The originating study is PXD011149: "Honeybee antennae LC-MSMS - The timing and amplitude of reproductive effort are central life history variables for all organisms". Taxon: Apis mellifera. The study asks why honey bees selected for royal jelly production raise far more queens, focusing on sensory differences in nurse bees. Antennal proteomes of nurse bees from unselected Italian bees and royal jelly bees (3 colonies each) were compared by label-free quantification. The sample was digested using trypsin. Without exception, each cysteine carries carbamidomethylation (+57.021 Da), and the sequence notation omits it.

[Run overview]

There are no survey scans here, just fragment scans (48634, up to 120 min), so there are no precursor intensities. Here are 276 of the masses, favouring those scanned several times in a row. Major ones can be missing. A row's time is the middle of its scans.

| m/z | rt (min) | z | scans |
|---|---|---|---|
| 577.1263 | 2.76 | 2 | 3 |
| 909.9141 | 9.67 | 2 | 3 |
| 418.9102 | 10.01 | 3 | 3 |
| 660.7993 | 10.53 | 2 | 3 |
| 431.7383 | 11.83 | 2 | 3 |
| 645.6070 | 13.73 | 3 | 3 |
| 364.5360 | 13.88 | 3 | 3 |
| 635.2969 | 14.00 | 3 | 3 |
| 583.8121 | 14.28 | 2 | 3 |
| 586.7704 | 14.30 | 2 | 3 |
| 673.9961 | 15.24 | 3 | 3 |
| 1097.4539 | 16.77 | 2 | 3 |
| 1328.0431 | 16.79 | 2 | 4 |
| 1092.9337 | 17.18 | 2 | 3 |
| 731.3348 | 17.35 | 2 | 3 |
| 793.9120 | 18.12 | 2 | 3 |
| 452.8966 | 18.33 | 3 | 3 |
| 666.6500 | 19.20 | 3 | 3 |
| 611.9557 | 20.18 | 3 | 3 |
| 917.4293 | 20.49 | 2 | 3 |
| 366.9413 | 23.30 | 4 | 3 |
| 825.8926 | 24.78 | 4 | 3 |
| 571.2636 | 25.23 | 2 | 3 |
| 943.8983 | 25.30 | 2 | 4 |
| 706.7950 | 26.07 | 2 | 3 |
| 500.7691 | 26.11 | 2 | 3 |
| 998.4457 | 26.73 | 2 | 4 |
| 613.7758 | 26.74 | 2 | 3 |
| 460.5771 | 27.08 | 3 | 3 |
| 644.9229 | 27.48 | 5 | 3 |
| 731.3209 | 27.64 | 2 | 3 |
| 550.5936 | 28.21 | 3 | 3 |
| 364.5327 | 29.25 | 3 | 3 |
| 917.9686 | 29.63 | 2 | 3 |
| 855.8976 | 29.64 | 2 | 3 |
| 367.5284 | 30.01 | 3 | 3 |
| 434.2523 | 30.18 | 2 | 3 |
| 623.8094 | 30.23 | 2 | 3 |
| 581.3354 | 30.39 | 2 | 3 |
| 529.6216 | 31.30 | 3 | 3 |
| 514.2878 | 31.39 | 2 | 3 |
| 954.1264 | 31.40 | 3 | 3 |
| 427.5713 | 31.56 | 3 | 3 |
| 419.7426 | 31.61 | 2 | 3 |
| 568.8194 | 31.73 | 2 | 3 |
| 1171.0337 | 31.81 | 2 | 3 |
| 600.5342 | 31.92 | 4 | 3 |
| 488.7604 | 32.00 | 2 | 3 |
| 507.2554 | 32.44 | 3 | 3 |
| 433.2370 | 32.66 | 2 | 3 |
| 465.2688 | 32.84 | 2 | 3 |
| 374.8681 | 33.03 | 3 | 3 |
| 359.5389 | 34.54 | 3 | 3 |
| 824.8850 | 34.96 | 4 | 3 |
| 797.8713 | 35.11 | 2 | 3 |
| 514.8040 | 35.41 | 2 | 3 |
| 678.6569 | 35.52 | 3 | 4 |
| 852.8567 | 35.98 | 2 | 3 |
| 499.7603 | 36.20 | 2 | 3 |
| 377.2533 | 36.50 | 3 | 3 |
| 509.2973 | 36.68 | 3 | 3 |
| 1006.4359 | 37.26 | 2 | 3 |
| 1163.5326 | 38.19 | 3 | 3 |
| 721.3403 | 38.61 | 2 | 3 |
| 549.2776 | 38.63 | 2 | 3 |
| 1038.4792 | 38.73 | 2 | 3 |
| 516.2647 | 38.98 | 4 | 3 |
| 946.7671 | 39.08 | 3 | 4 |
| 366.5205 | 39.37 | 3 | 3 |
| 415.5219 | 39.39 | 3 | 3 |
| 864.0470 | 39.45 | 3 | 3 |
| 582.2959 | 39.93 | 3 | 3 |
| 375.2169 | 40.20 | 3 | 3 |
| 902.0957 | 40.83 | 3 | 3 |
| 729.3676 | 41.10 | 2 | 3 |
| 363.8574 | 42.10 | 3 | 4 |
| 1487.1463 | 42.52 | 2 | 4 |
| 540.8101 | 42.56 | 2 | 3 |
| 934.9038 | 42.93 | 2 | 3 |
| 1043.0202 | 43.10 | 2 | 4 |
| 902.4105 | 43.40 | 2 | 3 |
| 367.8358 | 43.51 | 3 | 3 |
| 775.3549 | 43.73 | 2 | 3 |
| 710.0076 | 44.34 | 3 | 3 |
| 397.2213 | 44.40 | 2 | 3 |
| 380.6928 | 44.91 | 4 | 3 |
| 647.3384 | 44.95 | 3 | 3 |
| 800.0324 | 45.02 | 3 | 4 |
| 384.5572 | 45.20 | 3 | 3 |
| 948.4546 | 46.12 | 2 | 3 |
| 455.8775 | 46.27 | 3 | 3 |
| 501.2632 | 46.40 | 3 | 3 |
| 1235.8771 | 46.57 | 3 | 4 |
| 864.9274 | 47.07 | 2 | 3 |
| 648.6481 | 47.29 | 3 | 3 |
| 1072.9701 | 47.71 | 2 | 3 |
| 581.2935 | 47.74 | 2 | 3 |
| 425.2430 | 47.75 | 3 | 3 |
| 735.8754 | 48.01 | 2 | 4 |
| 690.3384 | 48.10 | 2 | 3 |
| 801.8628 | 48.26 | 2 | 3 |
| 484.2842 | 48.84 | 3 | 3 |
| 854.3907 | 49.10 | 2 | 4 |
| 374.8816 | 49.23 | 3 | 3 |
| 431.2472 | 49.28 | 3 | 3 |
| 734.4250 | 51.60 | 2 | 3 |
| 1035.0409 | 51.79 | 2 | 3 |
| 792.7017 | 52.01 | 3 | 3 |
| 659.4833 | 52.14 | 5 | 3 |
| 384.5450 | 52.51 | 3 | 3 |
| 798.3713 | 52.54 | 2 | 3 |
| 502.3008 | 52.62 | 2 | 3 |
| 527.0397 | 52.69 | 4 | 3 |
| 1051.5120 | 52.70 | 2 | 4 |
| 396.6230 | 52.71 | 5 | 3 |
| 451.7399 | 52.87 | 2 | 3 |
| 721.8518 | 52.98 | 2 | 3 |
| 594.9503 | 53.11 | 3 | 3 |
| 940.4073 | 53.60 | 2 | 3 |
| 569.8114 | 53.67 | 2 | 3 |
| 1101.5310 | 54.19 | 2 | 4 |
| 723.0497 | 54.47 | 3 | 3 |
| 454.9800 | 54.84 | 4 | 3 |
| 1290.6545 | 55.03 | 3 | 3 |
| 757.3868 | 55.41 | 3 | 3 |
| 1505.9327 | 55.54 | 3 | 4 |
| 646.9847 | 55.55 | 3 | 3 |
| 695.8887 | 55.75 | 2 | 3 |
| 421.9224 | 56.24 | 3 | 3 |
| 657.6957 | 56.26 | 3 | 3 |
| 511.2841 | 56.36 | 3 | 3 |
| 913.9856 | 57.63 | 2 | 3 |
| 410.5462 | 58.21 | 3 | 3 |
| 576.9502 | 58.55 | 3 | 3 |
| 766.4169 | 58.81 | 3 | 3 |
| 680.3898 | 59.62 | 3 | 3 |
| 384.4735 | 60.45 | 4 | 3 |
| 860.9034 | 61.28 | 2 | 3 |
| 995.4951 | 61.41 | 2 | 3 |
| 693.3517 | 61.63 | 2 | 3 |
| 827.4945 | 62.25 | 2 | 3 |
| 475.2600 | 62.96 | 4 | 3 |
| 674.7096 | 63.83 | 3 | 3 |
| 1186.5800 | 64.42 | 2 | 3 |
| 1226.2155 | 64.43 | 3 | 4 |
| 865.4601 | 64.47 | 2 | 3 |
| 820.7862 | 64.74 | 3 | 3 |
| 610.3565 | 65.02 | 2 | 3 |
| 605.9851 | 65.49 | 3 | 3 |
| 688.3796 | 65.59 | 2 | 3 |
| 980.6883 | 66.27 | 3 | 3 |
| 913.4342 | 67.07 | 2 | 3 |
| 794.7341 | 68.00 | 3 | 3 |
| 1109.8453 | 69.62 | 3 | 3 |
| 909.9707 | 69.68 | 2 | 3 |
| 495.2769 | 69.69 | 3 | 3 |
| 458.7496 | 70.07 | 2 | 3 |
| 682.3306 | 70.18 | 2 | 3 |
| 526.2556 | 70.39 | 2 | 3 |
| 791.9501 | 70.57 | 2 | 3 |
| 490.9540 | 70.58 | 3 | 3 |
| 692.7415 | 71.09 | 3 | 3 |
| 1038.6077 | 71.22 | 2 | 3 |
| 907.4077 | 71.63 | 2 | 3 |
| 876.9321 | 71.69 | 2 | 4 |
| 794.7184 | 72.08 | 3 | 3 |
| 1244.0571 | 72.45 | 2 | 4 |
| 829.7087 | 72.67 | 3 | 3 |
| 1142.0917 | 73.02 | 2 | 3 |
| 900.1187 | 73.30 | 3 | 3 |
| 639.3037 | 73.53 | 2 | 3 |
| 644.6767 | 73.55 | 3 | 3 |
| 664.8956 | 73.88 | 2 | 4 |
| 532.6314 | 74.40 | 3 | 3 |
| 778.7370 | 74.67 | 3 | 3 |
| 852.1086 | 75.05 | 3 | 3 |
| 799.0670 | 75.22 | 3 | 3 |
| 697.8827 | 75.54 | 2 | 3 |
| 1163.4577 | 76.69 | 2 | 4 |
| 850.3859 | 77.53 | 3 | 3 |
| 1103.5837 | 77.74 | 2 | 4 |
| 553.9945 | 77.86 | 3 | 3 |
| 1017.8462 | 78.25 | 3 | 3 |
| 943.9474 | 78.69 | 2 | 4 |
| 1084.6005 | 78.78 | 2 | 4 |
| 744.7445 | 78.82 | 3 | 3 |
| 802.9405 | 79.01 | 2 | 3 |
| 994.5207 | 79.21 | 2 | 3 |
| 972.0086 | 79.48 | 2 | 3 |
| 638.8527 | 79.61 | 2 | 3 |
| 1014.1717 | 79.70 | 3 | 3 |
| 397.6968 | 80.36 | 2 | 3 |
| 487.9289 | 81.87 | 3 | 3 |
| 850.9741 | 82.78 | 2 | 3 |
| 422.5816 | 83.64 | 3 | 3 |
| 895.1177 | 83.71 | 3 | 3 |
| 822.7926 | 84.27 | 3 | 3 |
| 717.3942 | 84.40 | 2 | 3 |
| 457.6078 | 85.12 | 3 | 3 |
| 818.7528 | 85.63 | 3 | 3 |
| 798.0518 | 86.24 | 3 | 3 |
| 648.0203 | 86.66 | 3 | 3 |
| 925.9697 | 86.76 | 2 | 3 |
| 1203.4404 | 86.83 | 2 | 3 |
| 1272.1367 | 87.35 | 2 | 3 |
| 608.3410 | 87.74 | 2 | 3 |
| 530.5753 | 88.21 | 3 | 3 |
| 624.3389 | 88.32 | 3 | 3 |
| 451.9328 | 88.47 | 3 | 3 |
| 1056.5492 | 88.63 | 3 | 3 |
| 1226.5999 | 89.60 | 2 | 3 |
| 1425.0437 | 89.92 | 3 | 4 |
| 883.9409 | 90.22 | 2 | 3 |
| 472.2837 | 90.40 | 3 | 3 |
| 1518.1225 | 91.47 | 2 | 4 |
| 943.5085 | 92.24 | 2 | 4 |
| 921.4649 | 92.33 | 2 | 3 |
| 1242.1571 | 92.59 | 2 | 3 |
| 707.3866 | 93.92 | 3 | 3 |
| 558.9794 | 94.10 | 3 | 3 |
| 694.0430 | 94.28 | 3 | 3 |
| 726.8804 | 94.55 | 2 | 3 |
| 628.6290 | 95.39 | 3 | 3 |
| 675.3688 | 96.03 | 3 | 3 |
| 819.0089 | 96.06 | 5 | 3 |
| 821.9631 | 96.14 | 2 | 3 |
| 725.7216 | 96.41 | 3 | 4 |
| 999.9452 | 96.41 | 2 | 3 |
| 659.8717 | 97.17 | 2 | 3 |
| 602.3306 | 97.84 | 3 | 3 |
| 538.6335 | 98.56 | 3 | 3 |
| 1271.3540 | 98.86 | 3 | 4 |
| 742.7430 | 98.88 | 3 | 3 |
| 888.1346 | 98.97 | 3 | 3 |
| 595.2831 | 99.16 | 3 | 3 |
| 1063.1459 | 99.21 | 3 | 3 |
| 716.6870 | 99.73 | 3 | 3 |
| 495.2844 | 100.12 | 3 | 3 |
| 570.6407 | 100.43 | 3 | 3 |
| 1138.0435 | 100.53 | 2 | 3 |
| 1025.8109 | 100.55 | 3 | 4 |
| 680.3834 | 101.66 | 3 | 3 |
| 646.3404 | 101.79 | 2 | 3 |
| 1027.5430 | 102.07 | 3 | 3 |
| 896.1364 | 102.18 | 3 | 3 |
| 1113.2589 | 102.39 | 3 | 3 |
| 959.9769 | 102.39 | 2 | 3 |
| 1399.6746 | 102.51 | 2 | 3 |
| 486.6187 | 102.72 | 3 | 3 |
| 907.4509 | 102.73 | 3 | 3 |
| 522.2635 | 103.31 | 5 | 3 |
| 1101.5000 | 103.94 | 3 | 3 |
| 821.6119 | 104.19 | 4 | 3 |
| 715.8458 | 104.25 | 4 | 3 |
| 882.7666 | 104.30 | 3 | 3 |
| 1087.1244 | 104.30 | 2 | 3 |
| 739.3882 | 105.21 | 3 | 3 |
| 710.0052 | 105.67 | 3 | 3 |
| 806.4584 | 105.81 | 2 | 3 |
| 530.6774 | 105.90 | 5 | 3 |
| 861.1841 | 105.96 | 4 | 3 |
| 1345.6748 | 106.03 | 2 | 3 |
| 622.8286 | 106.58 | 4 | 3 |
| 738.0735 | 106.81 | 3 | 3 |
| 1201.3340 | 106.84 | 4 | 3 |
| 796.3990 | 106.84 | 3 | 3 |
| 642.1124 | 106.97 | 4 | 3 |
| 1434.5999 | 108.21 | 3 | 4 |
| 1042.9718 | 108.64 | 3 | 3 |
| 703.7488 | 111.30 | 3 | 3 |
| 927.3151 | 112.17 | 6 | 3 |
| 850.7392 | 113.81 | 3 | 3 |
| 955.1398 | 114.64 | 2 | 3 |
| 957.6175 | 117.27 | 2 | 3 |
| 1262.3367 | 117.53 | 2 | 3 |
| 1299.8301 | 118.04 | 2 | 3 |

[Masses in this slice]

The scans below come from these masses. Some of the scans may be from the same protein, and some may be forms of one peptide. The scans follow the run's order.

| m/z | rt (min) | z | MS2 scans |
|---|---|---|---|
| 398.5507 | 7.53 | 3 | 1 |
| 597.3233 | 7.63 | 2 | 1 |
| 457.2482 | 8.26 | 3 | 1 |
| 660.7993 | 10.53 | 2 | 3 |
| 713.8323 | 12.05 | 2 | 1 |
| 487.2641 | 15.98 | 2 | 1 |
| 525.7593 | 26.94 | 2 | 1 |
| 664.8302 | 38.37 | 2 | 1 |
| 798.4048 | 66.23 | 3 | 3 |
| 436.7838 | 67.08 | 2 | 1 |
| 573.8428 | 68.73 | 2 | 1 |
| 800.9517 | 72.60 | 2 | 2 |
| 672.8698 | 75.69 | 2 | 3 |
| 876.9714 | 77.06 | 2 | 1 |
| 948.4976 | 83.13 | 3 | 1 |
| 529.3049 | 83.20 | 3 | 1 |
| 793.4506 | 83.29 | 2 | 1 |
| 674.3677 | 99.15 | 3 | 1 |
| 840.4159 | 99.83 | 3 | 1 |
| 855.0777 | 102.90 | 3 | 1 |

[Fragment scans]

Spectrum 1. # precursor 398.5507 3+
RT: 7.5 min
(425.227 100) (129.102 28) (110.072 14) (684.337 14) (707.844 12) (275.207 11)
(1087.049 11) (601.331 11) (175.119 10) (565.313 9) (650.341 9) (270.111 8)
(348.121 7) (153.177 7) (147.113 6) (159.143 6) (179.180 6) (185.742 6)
Identified fragments: 147.113 = y1 +K, 275.207 = y2 +K, 601.331 = y6, 425.227 = b5, 650.341 = b8 +PAG, 129.102 = y1-18, 270.111 = PGD internal
Top candidate: RGPGGPAGPGDKK (prob. 90%)
From: 40S ribosomal protein S10 (409552, A0A7M7RBF6)

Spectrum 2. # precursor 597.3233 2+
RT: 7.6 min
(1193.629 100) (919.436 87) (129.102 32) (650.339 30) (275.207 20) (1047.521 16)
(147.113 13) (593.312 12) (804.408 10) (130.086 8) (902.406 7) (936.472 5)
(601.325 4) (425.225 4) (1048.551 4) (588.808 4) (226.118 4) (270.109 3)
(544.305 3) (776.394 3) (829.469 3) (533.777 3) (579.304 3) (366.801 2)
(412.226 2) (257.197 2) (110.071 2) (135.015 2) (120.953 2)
The same neutral mass as scan 1, in a different charge state and at about the same time. The peaks in common include that scan's b5, b8, y1, y2 and y6.
Identified fragments: 147.113 = y1 +K, 275.207 = y2 +K, 544.305 = y5 +PGD, 601.325 = y6 +G, 425.225 = b5, 593.312 = b7 +PA, 650.339 = b8 +G, 804.408 = b10 +PG, 919.436 = b11 +D, 1047.521 = b12 +K, 129.102 = y1-18, 130.086 = y1-17, 257.197 = y2-18, 902.406 = b11-17, 588.808 = precursor-17^2+, 1193.629 = precursor, 226.118 = GPA internal, 270.109 = PGD internal
Top candidate: RGPGGPAGPGDKK (prob. 99%)
From: 40S ribosomal protein S10 (409552, A0A7M7RBF6)

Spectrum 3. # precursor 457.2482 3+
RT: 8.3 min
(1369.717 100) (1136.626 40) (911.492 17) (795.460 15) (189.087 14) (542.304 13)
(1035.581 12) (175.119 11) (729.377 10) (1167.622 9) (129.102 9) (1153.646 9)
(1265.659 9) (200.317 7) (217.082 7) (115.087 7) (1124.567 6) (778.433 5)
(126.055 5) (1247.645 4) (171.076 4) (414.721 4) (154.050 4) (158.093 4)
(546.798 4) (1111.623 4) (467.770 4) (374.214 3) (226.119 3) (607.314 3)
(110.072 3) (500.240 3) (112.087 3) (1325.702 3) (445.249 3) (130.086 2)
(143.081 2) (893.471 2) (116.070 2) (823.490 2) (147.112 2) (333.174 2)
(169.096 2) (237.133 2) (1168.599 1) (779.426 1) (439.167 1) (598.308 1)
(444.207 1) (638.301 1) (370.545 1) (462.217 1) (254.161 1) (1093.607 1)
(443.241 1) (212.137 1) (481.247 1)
Identified fragments: 175.119 = y1 +R, 374.214 = y4 +AGA, 445.249 = y5 +A, 542.304 = y6 +P, 795.460 = y8 +PR, 1153.646 = y11 +TTR, 217.082 = b2 +SE, 414.721 = b7^2+, 1124.567 = b11, 598.308 = b12^2+ +A, 158.093 = y1-17, 778.433 = y8-17, 467.770 = y9-17^2+, 1035.581 = y10-17, 1136.626 = y11-17, 1265.659 = y12-17, 189.087 = a2, 1369.717 = precursor, 115.087 = AA-28 internal, 143.081 = AA internal, 169.096 = PA internal, 254.161 = RP internal, 112.087 = immonium R-17
Top candidate: SETTRPRPAAGAR (prob. 99%)
From: 40S ribosomal protein S10 (409552, A0A7M7RBF6)

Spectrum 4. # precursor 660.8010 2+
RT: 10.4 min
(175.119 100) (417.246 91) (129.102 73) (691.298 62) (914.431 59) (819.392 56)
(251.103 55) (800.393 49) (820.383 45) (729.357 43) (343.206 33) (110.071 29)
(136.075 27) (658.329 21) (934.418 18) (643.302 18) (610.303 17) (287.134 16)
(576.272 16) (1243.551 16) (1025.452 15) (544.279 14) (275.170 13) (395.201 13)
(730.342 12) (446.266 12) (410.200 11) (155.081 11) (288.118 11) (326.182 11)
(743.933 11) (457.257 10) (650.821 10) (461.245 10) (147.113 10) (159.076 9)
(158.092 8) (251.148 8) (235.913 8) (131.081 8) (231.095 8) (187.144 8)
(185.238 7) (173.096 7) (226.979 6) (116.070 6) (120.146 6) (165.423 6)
Identified fragments: 175.119 = y1 +R, 343.206 = y3 +PA, 457.257 = y4 +N, 544.279 = y5 +S, 658.329 = y6 +N, 729.357 = y7 +A, 800.393 = y8 +A, 914.431 = y9 +N, 158.092 = y1-17, 326.182 = y3-17, 1025.452 = y10-17, 251.103 = a2, 136.075 = immonium Y
Top candidate: DYQNAANSNPAR (prob. 99%)
From: Chascon-like isoform X1 (LOC100578439, A0A7M7MQ57)

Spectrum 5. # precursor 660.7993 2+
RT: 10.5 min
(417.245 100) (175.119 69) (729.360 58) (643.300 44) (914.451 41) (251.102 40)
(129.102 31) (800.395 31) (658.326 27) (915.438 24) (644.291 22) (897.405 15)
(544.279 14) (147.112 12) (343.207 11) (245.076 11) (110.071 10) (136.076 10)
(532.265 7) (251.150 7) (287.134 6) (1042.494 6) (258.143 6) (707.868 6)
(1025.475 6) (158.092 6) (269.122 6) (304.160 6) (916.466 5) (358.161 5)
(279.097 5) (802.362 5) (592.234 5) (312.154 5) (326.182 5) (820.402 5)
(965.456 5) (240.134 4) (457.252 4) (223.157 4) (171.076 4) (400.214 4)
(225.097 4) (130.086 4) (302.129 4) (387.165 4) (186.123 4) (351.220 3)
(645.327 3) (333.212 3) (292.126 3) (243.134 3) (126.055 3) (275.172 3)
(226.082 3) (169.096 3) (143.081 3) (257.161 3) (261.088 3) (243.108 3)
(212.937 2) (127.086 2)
Same precursor as scan 4 and at about the same time. Recurring here: scan 4's y1, y3, y4, y5, y6, y7, y8 and y9.
Identified fragments: 175.119 = y1 +R, 343.207 = y3 +PA, 457.252 = y4 +N, 544.279 = y5 +S, 658.326 = y6 +N, 729.360 = y7 +A, 800.395 = y8 +A, 914.451 = y9 +N, 1042.494 = y10 +Q, 279.097 = b2 +DY, 592.234 = b5 +QNA, 158.092 = y1-17, 326.182 = y3-17, 897.405 = y9-17, 1025.475 = y10-17, 261.088 = b2-18, 251.102 = a2, 143.081 = AA internal, 169.096 = PA internal, 243.108 = QN internal, 292.126 = YQ internal, 136.076 = immonium Y
Top candidate: DYQNAANSNPAR (prob. 99%)
From: Chascon-like isoform X1 (LOC100578439, A0A7M7MQ57)

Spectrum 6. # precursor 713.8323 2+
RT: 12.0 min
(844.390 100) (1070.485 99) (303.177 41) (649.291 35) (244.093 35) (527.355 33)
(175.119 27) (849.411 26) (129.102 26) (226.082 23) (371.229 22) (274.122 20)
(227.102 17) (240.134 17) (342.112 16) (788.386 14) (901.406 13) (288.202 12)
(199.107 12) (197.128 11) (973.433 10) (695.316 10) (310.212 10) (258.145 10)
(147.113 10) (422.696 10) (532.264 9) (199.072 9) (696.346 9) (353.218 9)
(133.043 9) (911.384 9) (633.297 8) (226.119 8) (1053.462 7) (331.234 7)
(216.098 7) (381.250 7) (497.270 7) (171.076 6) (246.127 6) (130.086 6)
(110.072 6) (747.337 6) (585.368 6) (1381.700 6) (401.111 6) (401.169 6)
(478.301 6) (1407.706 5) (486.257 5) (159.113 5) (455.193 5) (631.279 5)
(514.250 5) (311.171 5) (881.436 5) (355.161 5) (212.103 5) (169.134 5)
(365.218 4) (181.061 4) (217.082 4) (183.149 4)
Identified fragments: 175.119 = y1 +R, 303.177 = y2 +Q, 633.297 = y5 +SQD, 747.337 = y6 +N, 844.390 = y7 +P, 422.696 = y7^2+, 973.433 = y8 +E, 1070.485 = y9 +P, 244.093 = b2 +EN, 1053.462 = y9-17, 226.082 = b2-18, 216.098 = a2, 199.107 = PE-28 internal, 212.103 = PN internal, 227.102 = PE internal
Top candidate: ENLPEPNSQDQR (prob. 99%)
From: Ubiquitin-like protein (LOC550921, A0A7M7RBG6)

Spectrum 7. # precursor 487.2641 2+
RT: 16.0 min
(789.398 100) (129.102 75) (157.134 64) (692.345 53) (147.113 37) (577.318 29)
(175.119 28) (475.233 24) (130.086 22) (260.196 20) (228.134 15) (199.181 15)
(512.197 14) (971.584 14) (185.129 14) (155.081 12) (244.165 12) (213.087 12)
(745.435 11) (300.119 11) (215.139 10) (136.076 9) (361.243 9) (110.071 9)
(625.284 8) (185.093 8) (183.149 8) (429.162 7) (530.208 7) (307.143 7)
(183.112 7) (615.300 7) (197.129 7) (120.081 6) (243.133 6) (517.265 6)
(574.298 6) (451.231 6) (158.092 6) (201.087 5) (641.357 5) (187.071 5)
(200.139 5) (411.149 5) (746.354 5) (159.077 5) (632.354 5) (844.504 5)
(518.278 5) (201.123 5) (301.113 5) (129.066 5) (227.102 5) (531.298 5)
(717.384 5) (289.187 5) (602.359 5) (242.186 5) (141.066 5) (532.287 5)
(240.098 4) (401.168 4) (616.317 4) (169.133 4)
Identified fragments: 147.113 = y1 +K, 260.196 = y2 +L, 361.243 = y3 +T, 577.318 = y5 +SE, 692.345 = y6 +D, 789.398 = y7 +P, 185.129 = b2 +AL, 129.102 = y1-18, 130.086 = y1-17, 242.186 = y2-18, 157.134 = a2, 185.093 = PD-28 internal, 197.129 = TL-18 internal, 213.087 = PD internal, 215.139 = TL internal, 300.119 = PDS internal, 429.162 = PDSE internal, 530.208 = PDSET internal
Top candidate: ALPDSETLK (prob. 99%)
From: Mediator of RNA polymerase II transcription subunit 20 (725146, A0A7M7L8Y5)

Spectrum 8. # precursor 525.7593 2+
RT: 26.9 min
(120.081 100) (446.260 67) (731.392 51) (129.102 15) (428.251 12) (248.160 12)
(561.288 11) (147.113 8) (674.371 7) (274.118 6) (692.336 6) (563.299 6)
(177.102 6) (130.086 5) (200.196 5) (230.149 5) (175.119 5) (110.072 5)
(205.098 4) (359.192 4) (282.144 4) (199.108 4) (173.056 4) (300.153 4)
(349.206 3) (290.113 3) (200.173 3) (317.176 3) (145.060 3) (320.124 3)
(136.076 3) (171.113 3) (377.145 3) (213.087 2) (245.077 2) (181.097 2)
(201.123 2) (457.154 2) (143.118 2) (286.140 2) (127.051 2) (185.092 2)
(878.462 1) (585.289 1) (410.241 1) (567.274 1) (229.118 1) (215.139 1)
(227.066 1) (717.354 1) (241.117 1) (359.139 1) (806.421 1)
Identified fragments: 147.113 = y1 +K, 248.160 = y2 +T, 349.206 = y3 +T, 446.260 = y4 +P, 561.288 = y5 +D, 674.371 = y6 +L, 731.392 = y7 +G, 878.462 = y8 +F, 173.056 = b2 +DG, 320.124 = b3 +F, 377.145 = b4 +G, 129.102 = y1-18, 130.086 = y1-17, 230.149 = y2-18, 428.251 = y4-18, 145.060 = a2, 143.118 = GL-28 internal, 171.113 = GL internal, 177.102 = GF-28 internal, 181.097 = PT-18 internal, 185.092 = DP-28 internal, 199.108 = PT internal, 201.123 = LD-28 internal, 205.098 = GF internal, 213.087 = DP internal, 229.118 = LD internal, 282.144 = PTT-18 internal, 286.140 = GLD internal, 300.153 = PTT internal, 120.081 = immonium F
Top candidate: DGFGLDPTTK (prob. 99%)
From: Ectonucleoside triphosphate diphosphohydrolase 5 (LOC726444, A0A7M7MNC0)

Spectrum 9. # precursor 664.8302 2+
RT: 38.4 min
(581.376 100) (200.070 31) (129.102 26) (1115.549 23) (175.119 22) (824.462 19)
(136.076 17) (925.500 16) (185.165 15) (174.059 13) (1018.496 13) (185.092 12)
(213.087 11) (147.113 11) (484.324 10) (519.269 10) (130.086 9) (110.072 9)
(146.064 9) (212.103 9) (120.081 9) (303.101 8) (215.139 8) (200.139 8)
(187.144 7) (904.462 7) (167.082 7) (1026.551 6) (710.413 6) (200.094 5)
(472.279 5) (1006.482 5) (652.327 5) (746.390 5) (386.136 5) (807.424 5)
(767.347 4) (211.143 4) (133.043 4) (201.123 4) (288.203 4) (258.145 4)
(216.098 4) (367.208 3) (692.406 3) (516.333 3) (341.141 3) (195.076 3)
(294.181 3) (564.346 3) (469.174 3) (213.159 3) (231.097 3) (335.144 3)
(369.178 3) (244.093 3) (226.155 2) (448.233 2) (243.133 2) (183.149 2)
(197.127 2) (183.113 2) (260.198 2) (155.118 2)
Identified fragments: 175.119 = y1 +R, 288.203 = y2 +I, 484.324 = y4 +PV, 581.376 = y5 +P, 710.413 = y6 +E, 824.462 = y7 +N, 1026.551 = y9 +TT, 174.059 = b1 +[+42.0106]-M, 303.101 = b2 +E, 564.346 = y5-17, 692.406 = y6-18, 386.136 = b3-18, 146.064 = a1, 185.165 = VI-28 internal, 197.127 = PV internal, 213.087 = ET-18 internal, 213.159 = VI internal, 216.098 = TN internal, 231.097 = ET internal, 244.093 = NE internal, 294.181 = PPV internal
Top candidate: [+42.0106]-METTNEPPVIR (prob. 99%)
From: ABC transporter G family member 20 (LOC724865, A0A7M7MVG7)

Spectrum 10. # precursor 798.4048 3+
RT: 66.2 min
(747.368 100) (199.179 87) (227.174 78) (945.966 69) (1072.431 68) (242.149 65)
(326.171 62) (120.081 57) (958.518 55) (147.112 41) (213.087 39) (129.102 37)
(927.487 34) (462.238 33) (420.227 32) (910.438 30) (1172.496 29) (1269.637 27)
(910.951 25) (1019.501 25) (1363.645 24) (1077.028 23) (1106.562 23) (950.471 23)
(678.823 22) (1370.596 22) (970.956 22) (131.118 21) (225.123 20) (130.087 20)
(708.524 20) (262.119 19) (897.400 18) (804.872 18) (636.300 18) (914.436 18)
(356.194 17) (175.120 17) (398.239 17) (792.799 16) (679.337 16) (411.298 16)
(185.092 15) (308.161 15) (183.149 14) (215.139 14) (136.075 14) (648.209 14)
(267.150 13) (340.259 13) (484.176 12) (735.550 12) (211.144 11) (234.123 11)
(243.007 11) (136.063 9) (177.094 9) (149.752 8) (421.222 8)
Identified fragments: 147.112 = y1 +K, 420.227 = y3 +CL, 636.300 = y5 +SE, 897.400 = y7 +NF, 945.966 = y17^2+, 1019.501 = y18^2+ +F, 242.149 = b2 +IQ, 356.194 = b3 +N, 129.102 = y1-18, 130.087 = y1-17, 225.123 = b2-17, 120.081 = immonium F
Top candidate: IQNFAGGEVDRPIVNFSECLK (prob. 90%)
From: Ectonucleoside triphosphate diphosphohydrolase 5 (LOC726444, A0A7M7MNC0)

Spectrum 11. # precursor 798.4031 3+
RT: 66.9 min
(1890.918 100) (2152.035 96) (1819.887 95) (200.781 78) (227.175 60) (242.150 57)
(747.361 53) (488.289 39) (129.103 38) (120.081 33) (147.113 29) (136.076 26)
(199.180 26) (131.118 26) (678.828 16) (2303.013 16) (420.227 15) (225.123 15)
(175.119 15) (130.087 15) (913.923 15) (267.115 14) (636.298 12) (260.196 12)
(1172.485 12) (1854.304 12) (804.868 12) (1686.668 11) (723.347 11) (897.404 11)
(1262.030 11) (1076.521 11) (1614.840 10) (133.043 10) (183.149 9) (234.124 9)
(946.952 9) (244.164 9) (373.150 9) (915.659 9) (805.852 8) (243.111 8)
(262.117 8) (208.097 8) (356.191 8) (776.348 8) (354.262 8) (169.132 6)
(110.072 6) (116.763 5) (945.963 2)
Same precursor as scan 10. Recurring here: scan 10's b2, b3, y1, y3, y5, y7 and y17^2+.
Identified fragments: 147.113 = y1 +K, 260.196 = y2 +L, 420.227 = y3 +C, 636.298 = y5 +SE, 897.404 = y7 +NF, 1819.887 = y16, 1890.918 = y17 +A, 945.963 = y17^2+, 2152.035 = y19 +NF, 1076.521 = y19^2+, 242.150 = b2 +IQ, 356.191 = b3 +N, 129.103 = y1-18, 130.087 = y1-17, 225.123 = b2-17, 234.124 = NF-28 internal, 262.117 = NF internal, 120.081 = immonium F, 133.043 = immonium C(cam)
Top candidate: IQNFAGGEVDRPIVNFSECLK (prob. 90%)
From: Ectonucleoside triphosphate diphosphohydrolase 5 (LOC726444, A0A7M7MNC0)

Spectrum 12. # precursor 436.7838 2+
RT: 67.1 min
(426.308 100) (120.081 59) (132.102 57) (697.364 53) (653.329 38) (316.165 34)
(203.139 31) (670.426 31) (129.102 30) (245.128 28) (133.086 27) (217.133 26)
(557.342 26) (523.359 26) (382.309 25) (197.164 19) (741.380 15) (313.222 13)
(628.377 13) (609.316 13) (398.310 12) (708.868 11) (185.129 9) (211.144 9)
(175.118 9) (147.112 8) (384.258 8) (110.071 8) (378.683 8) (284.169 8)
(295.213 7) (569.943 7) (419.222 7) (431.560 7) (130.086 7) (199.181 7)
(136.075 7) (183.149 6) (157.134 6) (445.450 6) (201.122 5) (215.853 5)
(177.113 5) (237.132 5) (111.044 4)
Identified fragments: 132.102 = y1 +L, 203.139 = y2 +A, 313.222 = b3 +KAI, 426.308 = b4 +I, 523.359 = b5 +P, 670.426 = b6 +F, 185.129 = y2-18, 295.213 = b3-18, 398.310 = a4, 316.165 = PFA internal, 120.081 = immonium F
Top candidate: KAIIPFAL (prob. 99%)
From: Mediator of RNA polymerase II transcription subunit 20 (725146, A0A7M7L8Y5)

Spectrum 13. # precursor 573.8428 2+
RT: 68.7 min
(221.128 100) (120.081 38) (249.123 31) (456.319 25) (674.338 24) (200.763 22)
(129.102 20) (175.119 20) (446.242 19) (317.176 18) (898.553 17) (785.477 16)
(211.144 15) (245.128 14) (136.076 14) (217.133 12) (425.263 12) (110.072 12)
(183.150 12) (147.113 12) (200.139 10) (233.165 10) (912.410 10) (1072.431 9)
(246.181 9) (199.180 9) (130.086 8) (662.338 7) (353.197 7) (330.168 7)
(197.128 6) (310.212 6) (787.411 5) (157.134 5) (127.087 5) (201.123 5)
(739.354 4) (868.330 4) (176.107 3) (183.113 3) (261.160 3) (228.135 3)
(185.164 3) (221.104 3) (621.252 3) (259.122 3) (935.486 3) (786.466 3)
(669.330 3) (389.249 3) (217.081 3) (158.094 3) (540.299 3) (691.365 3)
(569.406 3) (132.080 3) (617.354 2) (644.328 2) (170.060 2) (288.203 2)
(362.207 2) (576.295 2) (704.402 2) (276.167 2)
Identified fragments: 147.113 = y1 +K, 246.181 = y2 +V, 456.319 = y4 +PI, 569.406 = y5 +L, 785.477 = y7 +SE, 898.553 = y8 +L, 249.123 = b2 +TF, 362.207 = b3 +L, 691.365 = b6 +SEL, 129.102 = y1-18, 130.086 = y1-17, 221.128 = a2, 183.113 = LS-18 internal, 183.150 = LP-28 internal, 201.123 = LS internal, 211.144 = LP internal, 217.081 = SE internal, 233.165 = FL-28 internal, 261.160 = FL internal, 310.212 = PIV internal, 330.168 = LSE internal, 120.081 = immonium F
Top candidate: TFLSELPIVK (prob. 99%)
From: Esterase E4 (LOC410187, A0A7M7TF51)

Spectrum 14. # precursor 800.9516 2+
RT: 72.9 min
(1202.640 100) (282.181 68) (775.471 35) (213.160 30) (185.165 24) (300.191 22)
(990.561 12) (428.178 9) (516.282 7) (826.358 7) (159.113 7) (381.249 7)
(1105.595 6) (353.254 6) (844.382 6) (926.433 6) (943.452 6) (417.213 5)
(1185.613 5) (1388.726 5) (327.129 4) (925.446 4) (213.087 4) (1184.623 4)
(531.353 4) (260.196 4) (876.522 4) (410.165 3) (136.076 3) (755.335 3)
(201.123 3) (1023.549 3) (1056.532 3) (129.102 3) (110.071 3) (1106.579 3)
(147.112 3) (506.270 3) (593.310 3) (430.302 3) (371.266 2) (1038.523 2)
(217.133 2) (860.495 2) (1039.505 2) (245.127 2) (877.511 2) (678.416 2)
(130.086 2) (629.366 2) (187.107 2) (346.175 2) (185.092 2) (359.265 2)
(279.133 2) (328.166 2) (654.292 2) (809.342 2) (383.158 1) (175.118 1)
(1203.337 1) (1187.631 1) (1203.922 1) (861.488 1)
Identified fragments: 147.112 = y1 +K, 260.196 = y2 +L, 359.265 = y3 +V, 430.302 = y4 +A, 531.353 = y5 +T, 678.416 = y6 +F, 775.471 = y7 +P, 876.522 = y8 +T, 990.561 = y9 +N, 1105.595 = y10 +D, 1202.640 = y11 +P, 213.160 = b2 +VL, 300.191 = b3 +S, 129.102 = y1-18, 130.086 = y1-17, 1184.623 = y11-18, 1185.613 = y11-17, 593.310 = y11-17^2+, 282.181 = b3-18, 381.249 = b4-18, 185.165 = a2, 159.113 = SV-28 internal, 185.092 = PD-28 internal, 187.107 = SV internal, 201.123 = LS internal, 213.087 = PD internal, 217.133 = PF-28 internal, 245.127 = PF internal, 327.129 = PDN internal, 328.166 = TPF-18 internal, 346.175 = TPF internal, 417.213 = PFTA internal, 428.178 = PDNT internal, 516.282 = PFTAV internal, 629.366 = PFTAVL internal
Top candidate: VLSVPDNTPFTAVLK (prob. 99%)
From: Ubiquitin-fold modifier 1 (726196, A0A7M7FYU4)

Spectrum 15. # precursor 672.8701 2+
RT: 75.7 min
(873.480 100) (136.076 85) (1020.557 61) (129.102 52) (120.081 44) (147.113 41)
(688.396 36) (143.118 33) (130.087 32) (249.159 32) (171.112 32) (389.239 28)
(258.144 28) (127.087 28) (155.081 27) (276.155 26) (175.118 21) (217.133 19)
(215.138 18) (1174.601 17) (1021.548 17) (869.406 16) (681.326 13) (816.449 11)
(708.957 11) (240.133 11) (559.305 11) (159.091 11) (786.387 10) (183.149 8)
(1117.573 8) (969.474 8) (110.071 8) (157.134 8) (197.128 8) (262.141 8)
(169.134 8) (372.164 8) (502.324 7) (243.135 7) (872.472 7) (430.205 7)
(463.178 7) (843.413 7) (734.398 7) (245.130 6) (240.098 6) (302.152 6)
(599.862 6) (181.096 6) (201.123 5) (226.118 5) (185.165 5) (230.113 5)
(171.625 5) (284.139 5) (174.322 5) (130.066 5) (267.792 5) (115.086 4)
Identified fragments: 147.113 = y1 +K, 276.155 = y2 +E, 389.239 = y3 +I, 502.324 = y4 +L, 688.396 = y5 +W, 873.480 = y7 +GQ, 1020.557 = y8 +F, 559.305 = y9^2+ +P, 171.112 = b2 +VA, 843.413 = b8, 129.102 = y1-18, 130.087 = y1-17, 258.144 = y2-18, 143.118 = a2, 127.087 = GP-28 internal, 155.081 = GP internal, 215.138 = IE-28 internal, 217.133 = PF-28 internal, 226.118 = AGP internal, 243.135 = IE internal, 245.130 = PF internal, 302.152 = GPF internal, 372.164 = GQW internal, 430.205 = PFGQ internal, 120.081 = immonium F, 159.091 = immonium W
Top candidate: VAGPFGQWLIEK (prob. 99%)
From: 1-acylglycerol-3-phosphate O-acyltransferase ABHD5 (552611, A0A7M7TFX6)

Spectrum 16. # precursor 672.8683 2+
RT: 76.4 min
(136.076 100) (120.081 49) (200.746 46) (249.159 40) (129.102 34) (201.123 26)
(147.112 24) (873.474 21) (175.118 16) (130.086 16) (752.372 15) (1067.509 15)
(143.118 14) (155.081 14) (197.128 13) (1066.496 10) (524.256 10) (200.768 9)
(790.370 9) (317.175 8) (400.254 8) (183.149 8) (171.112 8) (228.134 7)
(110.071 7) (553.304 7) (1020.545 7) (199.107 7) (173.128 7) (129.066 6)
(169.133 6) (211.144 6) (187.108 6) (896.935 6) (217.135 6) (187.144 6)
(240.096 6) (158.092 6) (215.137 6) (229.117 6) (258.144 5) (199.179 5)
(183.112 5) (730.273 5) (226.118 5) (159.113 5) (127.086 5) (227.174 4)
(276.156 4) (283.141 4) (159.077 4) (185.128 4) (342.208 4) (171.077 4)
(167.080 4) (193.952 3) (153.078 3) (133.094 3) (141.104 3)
The same precursor as scan 15. Shared peaks include scan 15's b2, y1, y2, y7 and y8.
Identified fragments: 147.112 = y1 +K, 276.156 = y2 +E, 873.474 = y7, 1020.545 = y8 +F, 171.112 = b2 +VA, 228.134 = b3 +G, 129.102 = y1-18, 130.086 = y1-17, 258.144 = y2-18, 143.118 = a2, 226.118 = AGP internal, 120.081 = immonium F
Top candidate: VAGPFGQWLIEK (prob. 99%)
From: 1-acylglycerol-3-phosphate O-acyltransferase ABHD5 (552611, A0A7M7TFX6)

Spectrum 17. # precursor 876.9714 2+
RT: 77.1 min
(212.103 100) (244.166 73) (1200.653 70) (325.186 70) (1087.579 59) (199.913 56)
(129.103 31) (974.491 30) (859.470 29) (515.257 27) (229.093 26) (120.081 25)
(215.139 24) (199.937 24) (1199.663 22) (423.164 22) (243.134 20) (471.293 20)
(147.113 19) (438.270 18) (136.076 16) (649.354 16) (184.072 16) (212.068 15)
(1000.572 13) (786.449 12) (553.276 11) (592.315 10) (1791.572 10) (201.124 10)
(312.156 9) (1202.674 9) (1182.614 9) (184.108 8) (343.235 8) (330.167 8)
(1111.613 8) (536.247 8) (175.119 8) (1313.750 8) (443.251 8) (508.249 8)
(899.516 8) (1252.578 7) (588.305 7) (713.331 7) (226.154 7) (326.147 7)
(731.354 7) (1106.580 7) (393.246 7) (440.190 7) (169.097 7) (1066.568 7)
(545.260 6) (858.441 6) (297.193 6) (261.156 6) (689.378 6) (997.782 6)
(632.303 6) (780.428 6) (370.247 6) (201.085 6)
Identified fragments: 147.113 = y1 +K, 244.166 = y2 +P, 343.235 = y3 +V, 859.470 = y8, 974.491 = y9 +D, 1087.579 = y10 +L, 1200.653 = y11 +I, 1313.750 = y12 +I, 229.093 = b2 +NN, 326.147 = b3 +P, 440.190 = b4 +N, 553.276 = b5 +I, 129.103 = y1-18, 226.154 = y2-18, 212.068 = b2-17, 423.164 = b4-17, 536.247 = b5-17, 325.186 = PNI internal, 438.270 = PNII internal
Top candidate: NNPNIILDGLNMTVPK (prob. 99%)
From: ABC transporter G family member 20 (LOC724865, A0A7M7MVG7)

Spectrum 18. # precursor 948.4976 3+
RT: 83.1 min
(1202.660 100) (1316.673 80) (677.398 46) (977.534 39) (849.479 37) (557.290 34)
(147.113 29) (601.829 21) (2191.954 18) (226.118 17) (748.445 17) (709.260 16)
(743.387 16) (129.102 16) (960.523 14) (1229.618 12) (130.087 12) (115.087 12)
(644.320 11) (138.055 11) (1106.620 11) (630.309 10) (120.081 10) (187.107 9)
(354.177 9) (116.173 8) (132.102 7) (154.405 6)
Identified fragments: 147.113 = y1 +K, 677.398 = y6, 748.445 = y7 +A, 849.479 = y8 +T, 977.534 = y9 +Q, 1202.660 = y11 +PQ, 601.829 = y11^2+, 1316.673 = y12 +N, 187.107 = b2 +VS, 630.309 = b7, 743.387 = b8 +I, 129.102 = y1-18, 130.087 = y1-17, 960.523 = y9-17, 226.118 = PQ internal, 354.177 = PQQ internal, 557.290 = PSTSAI internal, 120.081 = immonium F
Top candidate: VSPSTSAIITDDGIGINPQQTAGNVFLK (prob. 90%)
From: Ubiquitin-fold modifier 1 (726196, A0A7M7FYU4)

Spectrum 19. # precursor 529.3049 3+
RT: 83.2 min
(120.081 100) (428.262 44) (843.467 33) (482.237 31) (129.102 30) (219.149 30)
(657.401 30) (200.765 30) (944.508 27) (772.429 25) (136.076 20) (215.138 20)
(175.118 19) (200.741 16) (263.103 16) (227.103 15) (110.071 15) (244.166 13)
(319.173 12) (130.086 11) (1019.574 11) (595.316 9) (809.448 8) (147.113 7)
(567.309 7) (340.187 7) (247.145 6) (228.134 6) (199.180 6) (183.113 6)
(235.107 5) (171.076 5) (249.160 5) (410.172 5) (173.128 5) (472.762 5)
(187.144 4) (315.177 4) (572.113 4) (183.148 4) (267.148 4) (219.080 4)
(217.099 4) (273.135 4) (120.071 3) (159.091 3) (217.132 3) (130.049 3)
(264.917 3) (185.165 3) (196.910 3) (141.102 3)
Identified fragments: 175.118 = y1 +R, 319.173 = y3 +GS, 482.237 = y4 +Y, 595.316 = y5 +L, 809.448 = y7 +TL, 1019.574 = y9 +PI, 228.134 = b2 +LN, 567.309 = b5 +PEI, 136.076 = immonium Y
Top candidate: LNPEIPITLLYGSR (prob. 99%)
From: 1-acylglycerol-3-phosphate O-acyltransferase ABHD5 (552611, A0A7M7TFX6)
Likely interfering peptide: VFFDMTADTKPVGR, 3+, precursor 528.60. Ions: 247.145 = b2, 428.262 = y4, 657.401 = y6, 772.429 = y7, 843.467 = y8, 944.508 = y9

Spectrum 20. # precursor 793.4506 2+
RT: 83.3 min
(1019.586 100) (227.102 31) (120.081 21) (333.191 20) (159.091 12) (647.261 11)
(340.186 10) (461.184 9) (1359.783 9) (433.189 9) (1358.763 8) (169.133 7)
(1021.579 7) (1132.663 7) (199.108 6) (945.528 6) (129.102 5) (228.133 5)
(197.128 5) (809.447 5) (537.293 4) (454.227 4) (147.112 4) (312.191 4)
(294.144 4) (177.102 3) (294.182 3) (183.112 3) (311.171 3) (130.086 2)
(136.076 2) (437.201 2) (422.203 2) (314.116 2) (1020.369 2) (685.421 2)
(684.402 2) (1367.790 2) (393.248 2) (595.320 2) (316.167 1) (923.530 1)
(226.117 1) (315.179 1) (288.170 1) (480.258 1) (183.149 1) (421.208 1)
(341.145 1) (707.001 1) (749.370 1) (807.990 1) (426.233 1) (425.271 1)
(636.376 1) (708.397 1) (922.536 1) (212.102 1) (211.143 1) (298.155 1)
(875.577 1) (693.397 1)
The same neutral mass as scan 19, at another charge and at about the same time. The peaks in common include that scan's b2, y5, y7 and y9.
Identified fragments: 595.320 = y5, 708.397 = y6 +L, 809.447 = y7 +T, 922.536 = y8 +I, 1019.586 = y9 +P, 1132.663 = y10 +I, 1358.763 = y12 +PE, 228.133 = b2 +LN, 454.227 = b4 +PE, 437.201 = b4-17, 426.233 = a4, 294.182 = PIT-18 internal, 312.191 = PIT internal, 340.186 = PEI internal, 341.145 = NPE internal, 421.208 = LYGS internal, 425.271 = IPIT internal, 136.076 = immonium Y
Top candidate: LNPEIPITLLYGSR (prob. 99%)
From: 1-acylglycerol-3-phosphate O-acyltransferase ABHD5 (552611, A0A7M7TFX6)

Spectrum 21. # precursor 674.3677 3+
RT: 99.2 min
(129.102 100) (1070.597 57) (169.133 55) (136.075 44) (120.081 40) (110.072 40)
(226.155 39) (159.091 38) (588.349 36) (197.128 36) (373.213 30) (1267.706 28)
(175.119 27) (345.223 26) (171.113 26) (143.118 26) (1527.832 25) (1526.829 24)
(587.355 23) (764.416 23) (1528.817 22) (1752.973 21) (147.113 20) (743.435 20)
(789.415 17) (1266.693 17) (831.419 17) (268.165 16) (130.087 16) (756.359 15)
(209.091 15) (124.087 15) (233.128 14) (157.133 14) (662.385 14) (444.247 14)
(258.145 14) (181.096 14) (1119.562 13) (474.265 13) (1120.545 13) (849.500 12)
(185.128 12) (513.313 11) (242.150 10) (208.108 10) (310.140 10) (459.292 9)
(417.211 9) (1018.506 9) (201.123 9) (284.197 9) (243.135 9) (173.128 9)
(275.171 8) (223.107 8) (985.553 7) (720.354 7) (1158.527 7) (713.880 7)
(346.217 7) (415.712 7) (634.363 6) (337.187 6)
Identified fragments: 175.119 = y1 +R, 373.213 = y6^2+, 1120.545 = y9 +QSC, 201.123 = b2 +SL, 588.349 = b5 +KMK, 173.128 = a2
Top candidate: SLKMKLSLQSCLLQDTR (prob. 30%) / KLEEQAYTLQRQVASQK selected as M+1 (prob. 10%)
The evidence is split between these peptides.
From: Vacuolar protein sorting-associated protein 13C isoform X1 (727221, A0A7M7LS72), if the peptide is right

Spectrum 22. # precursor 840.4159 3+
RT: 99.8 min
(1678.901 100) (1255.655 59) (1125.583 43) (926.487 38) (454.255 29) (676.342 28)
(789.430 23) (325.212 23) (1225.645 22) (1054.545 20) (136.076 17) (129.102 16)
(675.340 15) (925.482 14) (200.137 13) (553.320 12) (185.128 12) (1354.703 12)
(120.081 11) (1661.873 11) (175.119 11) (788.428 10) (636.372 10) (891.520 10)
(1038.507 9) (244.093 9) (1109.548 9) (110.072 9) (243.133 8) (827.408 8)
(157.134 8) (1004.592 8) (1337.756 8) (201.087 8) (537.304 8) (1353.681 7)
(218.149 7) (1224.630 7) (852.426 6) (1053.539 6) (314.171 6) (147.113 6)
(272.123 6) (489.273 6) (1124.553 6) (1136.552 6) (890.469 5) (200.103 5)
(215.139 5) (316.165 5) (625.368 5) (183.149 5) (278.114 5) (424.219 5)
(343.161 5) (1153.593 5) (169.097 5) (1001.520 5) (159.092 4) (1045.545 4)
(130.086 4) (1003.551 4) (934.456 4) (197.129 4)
Identified fragments: 147.113 = y1 +K, 218.149 = y2 +A, 827.408 = y7, 1255.655 = y11, 1354.703 = y12 +V, 185.128 = b2 +IA, 314.171 = b3 +E, 129.102 = y1-18, 130.086 = y1-17, 200.137 = y2-18, 157.134 = a2, 272.123 = AEA internal, 316.165 = PAF internal, 110.072 = immonium H, 120.081 = immonium F, 136.076 = immonium Y, 159.092 = immonium W
Top candidate: IAEAMGDSLYNVPAFLTANHWAK (prob. 90%)
From: Esterase E4 (LOC410187, A0A7M7TF51)

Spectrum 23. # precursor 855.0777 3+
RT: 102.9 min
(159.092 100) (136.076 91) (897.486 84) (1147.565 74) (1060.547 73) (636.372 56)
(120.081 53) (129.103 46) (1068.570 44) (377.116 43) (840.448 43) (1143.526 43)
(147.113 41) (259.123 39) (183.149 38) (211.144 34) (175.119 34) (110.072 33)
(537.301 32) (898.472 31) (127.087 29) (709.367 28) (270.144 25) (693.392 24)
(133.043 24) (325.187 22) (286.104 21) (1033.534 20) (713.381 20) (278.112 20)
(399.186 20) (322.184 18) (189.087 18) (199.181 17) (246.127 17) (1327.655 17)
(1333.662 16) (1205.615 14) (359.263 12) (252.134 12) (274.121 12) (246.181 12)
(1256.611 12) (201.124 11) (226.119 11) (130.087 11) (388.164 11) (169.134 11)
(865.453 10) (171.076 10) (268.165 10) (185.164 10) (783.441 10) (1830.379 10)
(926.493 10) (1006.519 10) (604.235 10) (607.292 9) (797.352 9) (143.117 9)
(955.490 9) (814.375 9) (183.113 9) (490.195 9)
Identified fragments: 147.113 = y1 +K, 246.181 = y2 +V, 359.263 = y3 +L, 636.372 = y5 +NY, 783.441 = y6 +F, 840.448 = y7 +G, 897.486 = y8 +G, 1060.547 = y9 +Y, 1147.565 = y10 +S, 1333.662 = y11 +W, 377.116 = b3 +SEC, 490.195 = b4 +I, 604.235 = b5 +N, 814.375 = b7 +PI, 129.103 = y1-18, 130.087 = y1-17, 797.352 = b7-17, 189.087 = a2, 183.149 = PI-28 internal, 211.144 = PI internal, 246.127 = CI-28 internal, 274.121 = CI internal, 278.112 = NY internal, 325.187 = INP internal, 388.164 = CIN internal, 120.081 = immonium F, 133.043 = immonium C(cam), 136.076 = immonium Y, 159.092 = immonium W
Top candidate: SECINPIVSTEWSYGGFNYLVK (prob. 99%)
From: Ectonucleoside triphosphate diphosphohydrolase 5 (LOC726444, A0A7M7MNC0)

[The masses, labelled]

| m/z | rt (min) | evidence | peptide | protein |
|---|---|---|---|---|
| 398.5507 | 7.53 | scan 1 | RGPGGPAGPGDKK | 40S ribosomal protein S10 (A0A7M7RBF6) |
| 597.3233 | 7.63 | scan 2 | RGPGGPAGPGDKK | 40S ribosomal protein S10 (A0A7M7RBF6) |
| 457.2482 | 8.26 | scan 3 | SETTRPRPAAGAR | 40S ribosomal protein S10 (A0A7M7RBF6) |
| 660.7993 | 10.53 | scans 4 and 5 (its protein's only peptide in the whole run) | DYQNAANSNPAR | Chascon-like isoform X1 (A0A7M7MQ57) (rests on one peptide) |
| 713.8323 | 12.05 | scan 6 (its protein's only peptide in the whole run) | ENLPEPNSQDQR | Ubiquitin-like protein (A0A7M7RBG6) (rests on one peptide) |
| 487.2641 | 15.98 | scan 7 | ALPDSETLK | Mediator of RNA polymerase II transcription subunit 20 (A0A7M7L8Y5) |
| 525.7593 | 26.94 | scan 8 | DGFGLDPTTK | Ectonucleoside triphosphate diphosphohydrolase 5 (A0A7M7MNC0) |
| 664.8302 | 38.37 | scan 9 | [+42.0106]-METTNEPPVIR | ABC transporter G family member 20 (A0A7M7MVG7) |
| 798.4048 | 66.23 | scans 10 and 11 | IQNFAGGEVDRPIVNFSECLK | Ectonucleoside triphosphate diphosphohydrolase 5 (A0A7M7MNC0) |
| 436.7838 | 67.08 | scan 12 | KAIIPFAL | Mediator of RNA polymerase II transcription subunit 20 (A0A7M7L8Y5) |
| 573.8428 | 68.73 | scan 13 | TFLSELPIVK | Esterase E4 (A0A7M7TF51) |
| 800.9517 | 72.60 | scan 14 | VLSVPDNTPFTAVLK | Ubiquitin-fold modifier 1 (A0A7M7FYU4) |
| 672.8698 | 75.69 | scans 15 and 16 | VAGPFGQWLIEK | 1-acylglycerol-3-phosphate O-acyltransferase ABHD5 (A0A7M7TFX6) |
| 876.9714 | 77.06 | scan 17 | NNPNIILDGLNMTVPK | ABC transporter G family member 20 (A0A7M7MVG7) |
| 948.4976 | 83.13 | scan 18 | VSPSTSAIITDDGIGINPQQTAGNVFLK | Ubiquitin-fold modifier 1 (A0A7M7FYU4) |
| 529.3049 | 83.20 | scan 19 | LNPEIPITLLYGSR | 1-acylglycerol-3-phosphate O-acyltransferase ABHD5 (A0A7M7TFX6) |
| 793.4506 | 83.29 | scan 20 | LNPEIPITLLYGSR | 1-acylglycerol-3-phosphate O-acyltransferase ABHD5 (A0A7M7TFX6) |
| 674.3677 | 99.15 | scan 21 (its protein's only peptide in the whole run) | SLKMKLSLQSCLLQDTR (only a guess) | Vacuolar protein sorting-associated protein 13C isoform X1 (A0A7M7LS72), if the peptide is right (rests on one peptide) |
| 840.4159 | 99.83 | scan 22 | IAEAMGDSLYNVPAFLTANHWAK | Esterase E4 (A0A7M7TF51) |
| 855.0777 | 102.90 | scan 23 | SECINPIVSTEWSYGGFNYLVK | Ectonucleoside triphosphate diphosphohydrolase 5 (A0A7M7MNC0) |

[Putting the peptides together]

- Scans 1, 2 and 3: 2 peptides of 40S ribosomal protein S10 (409552, A0A7M7RBF6). These scans cover residues 98-110 and 125-137 of its 159 residues.
- Scans 7 and 12: 2 peptides of Mediator of RNA polymerase II transcription subunit 20 (725146, A0A7M7L8Y5). These scans cover residues 239-247 and 478-485 of its 485 residues.
- Scans 8, 10, 11 and 23: 3 peptides of Ectonucleoside triphosphate diphosphohydrolase 5 (LOC726444, A0A7M7MNC0). These scans cover residues 112-133, 145-165 and 246-255 of its 282 residues.
- Scans 9 and 17: 2 peptides of ABC transporter G family member 20 (LOC724865, A0A7M7MVG7). These scans cover residues 1-11 and 52-67 of its 748 residues.
- Scans 13 and 22: 2 peptides of Esterase E4 (LOC410187, A0A7M7TF51). These scans cover residues 437-459 and 479-488 of its 653 residues.
- Scans 14 and 18: 2 peptides of Ubiquitin-fold modifier 1 (726196, A0A7M7FYU4). These scans cover residues 21-35 and 43-70 of its 87 residues.
- Scans 15, 16, 19 and 20: 2 peptides of 1-acylglycerol-3-phosphate O-acyltransferase ABHD5 (552611, A0A7M7TFX6). These scans cover residues 209-220 and 279-292 of its 388 residues.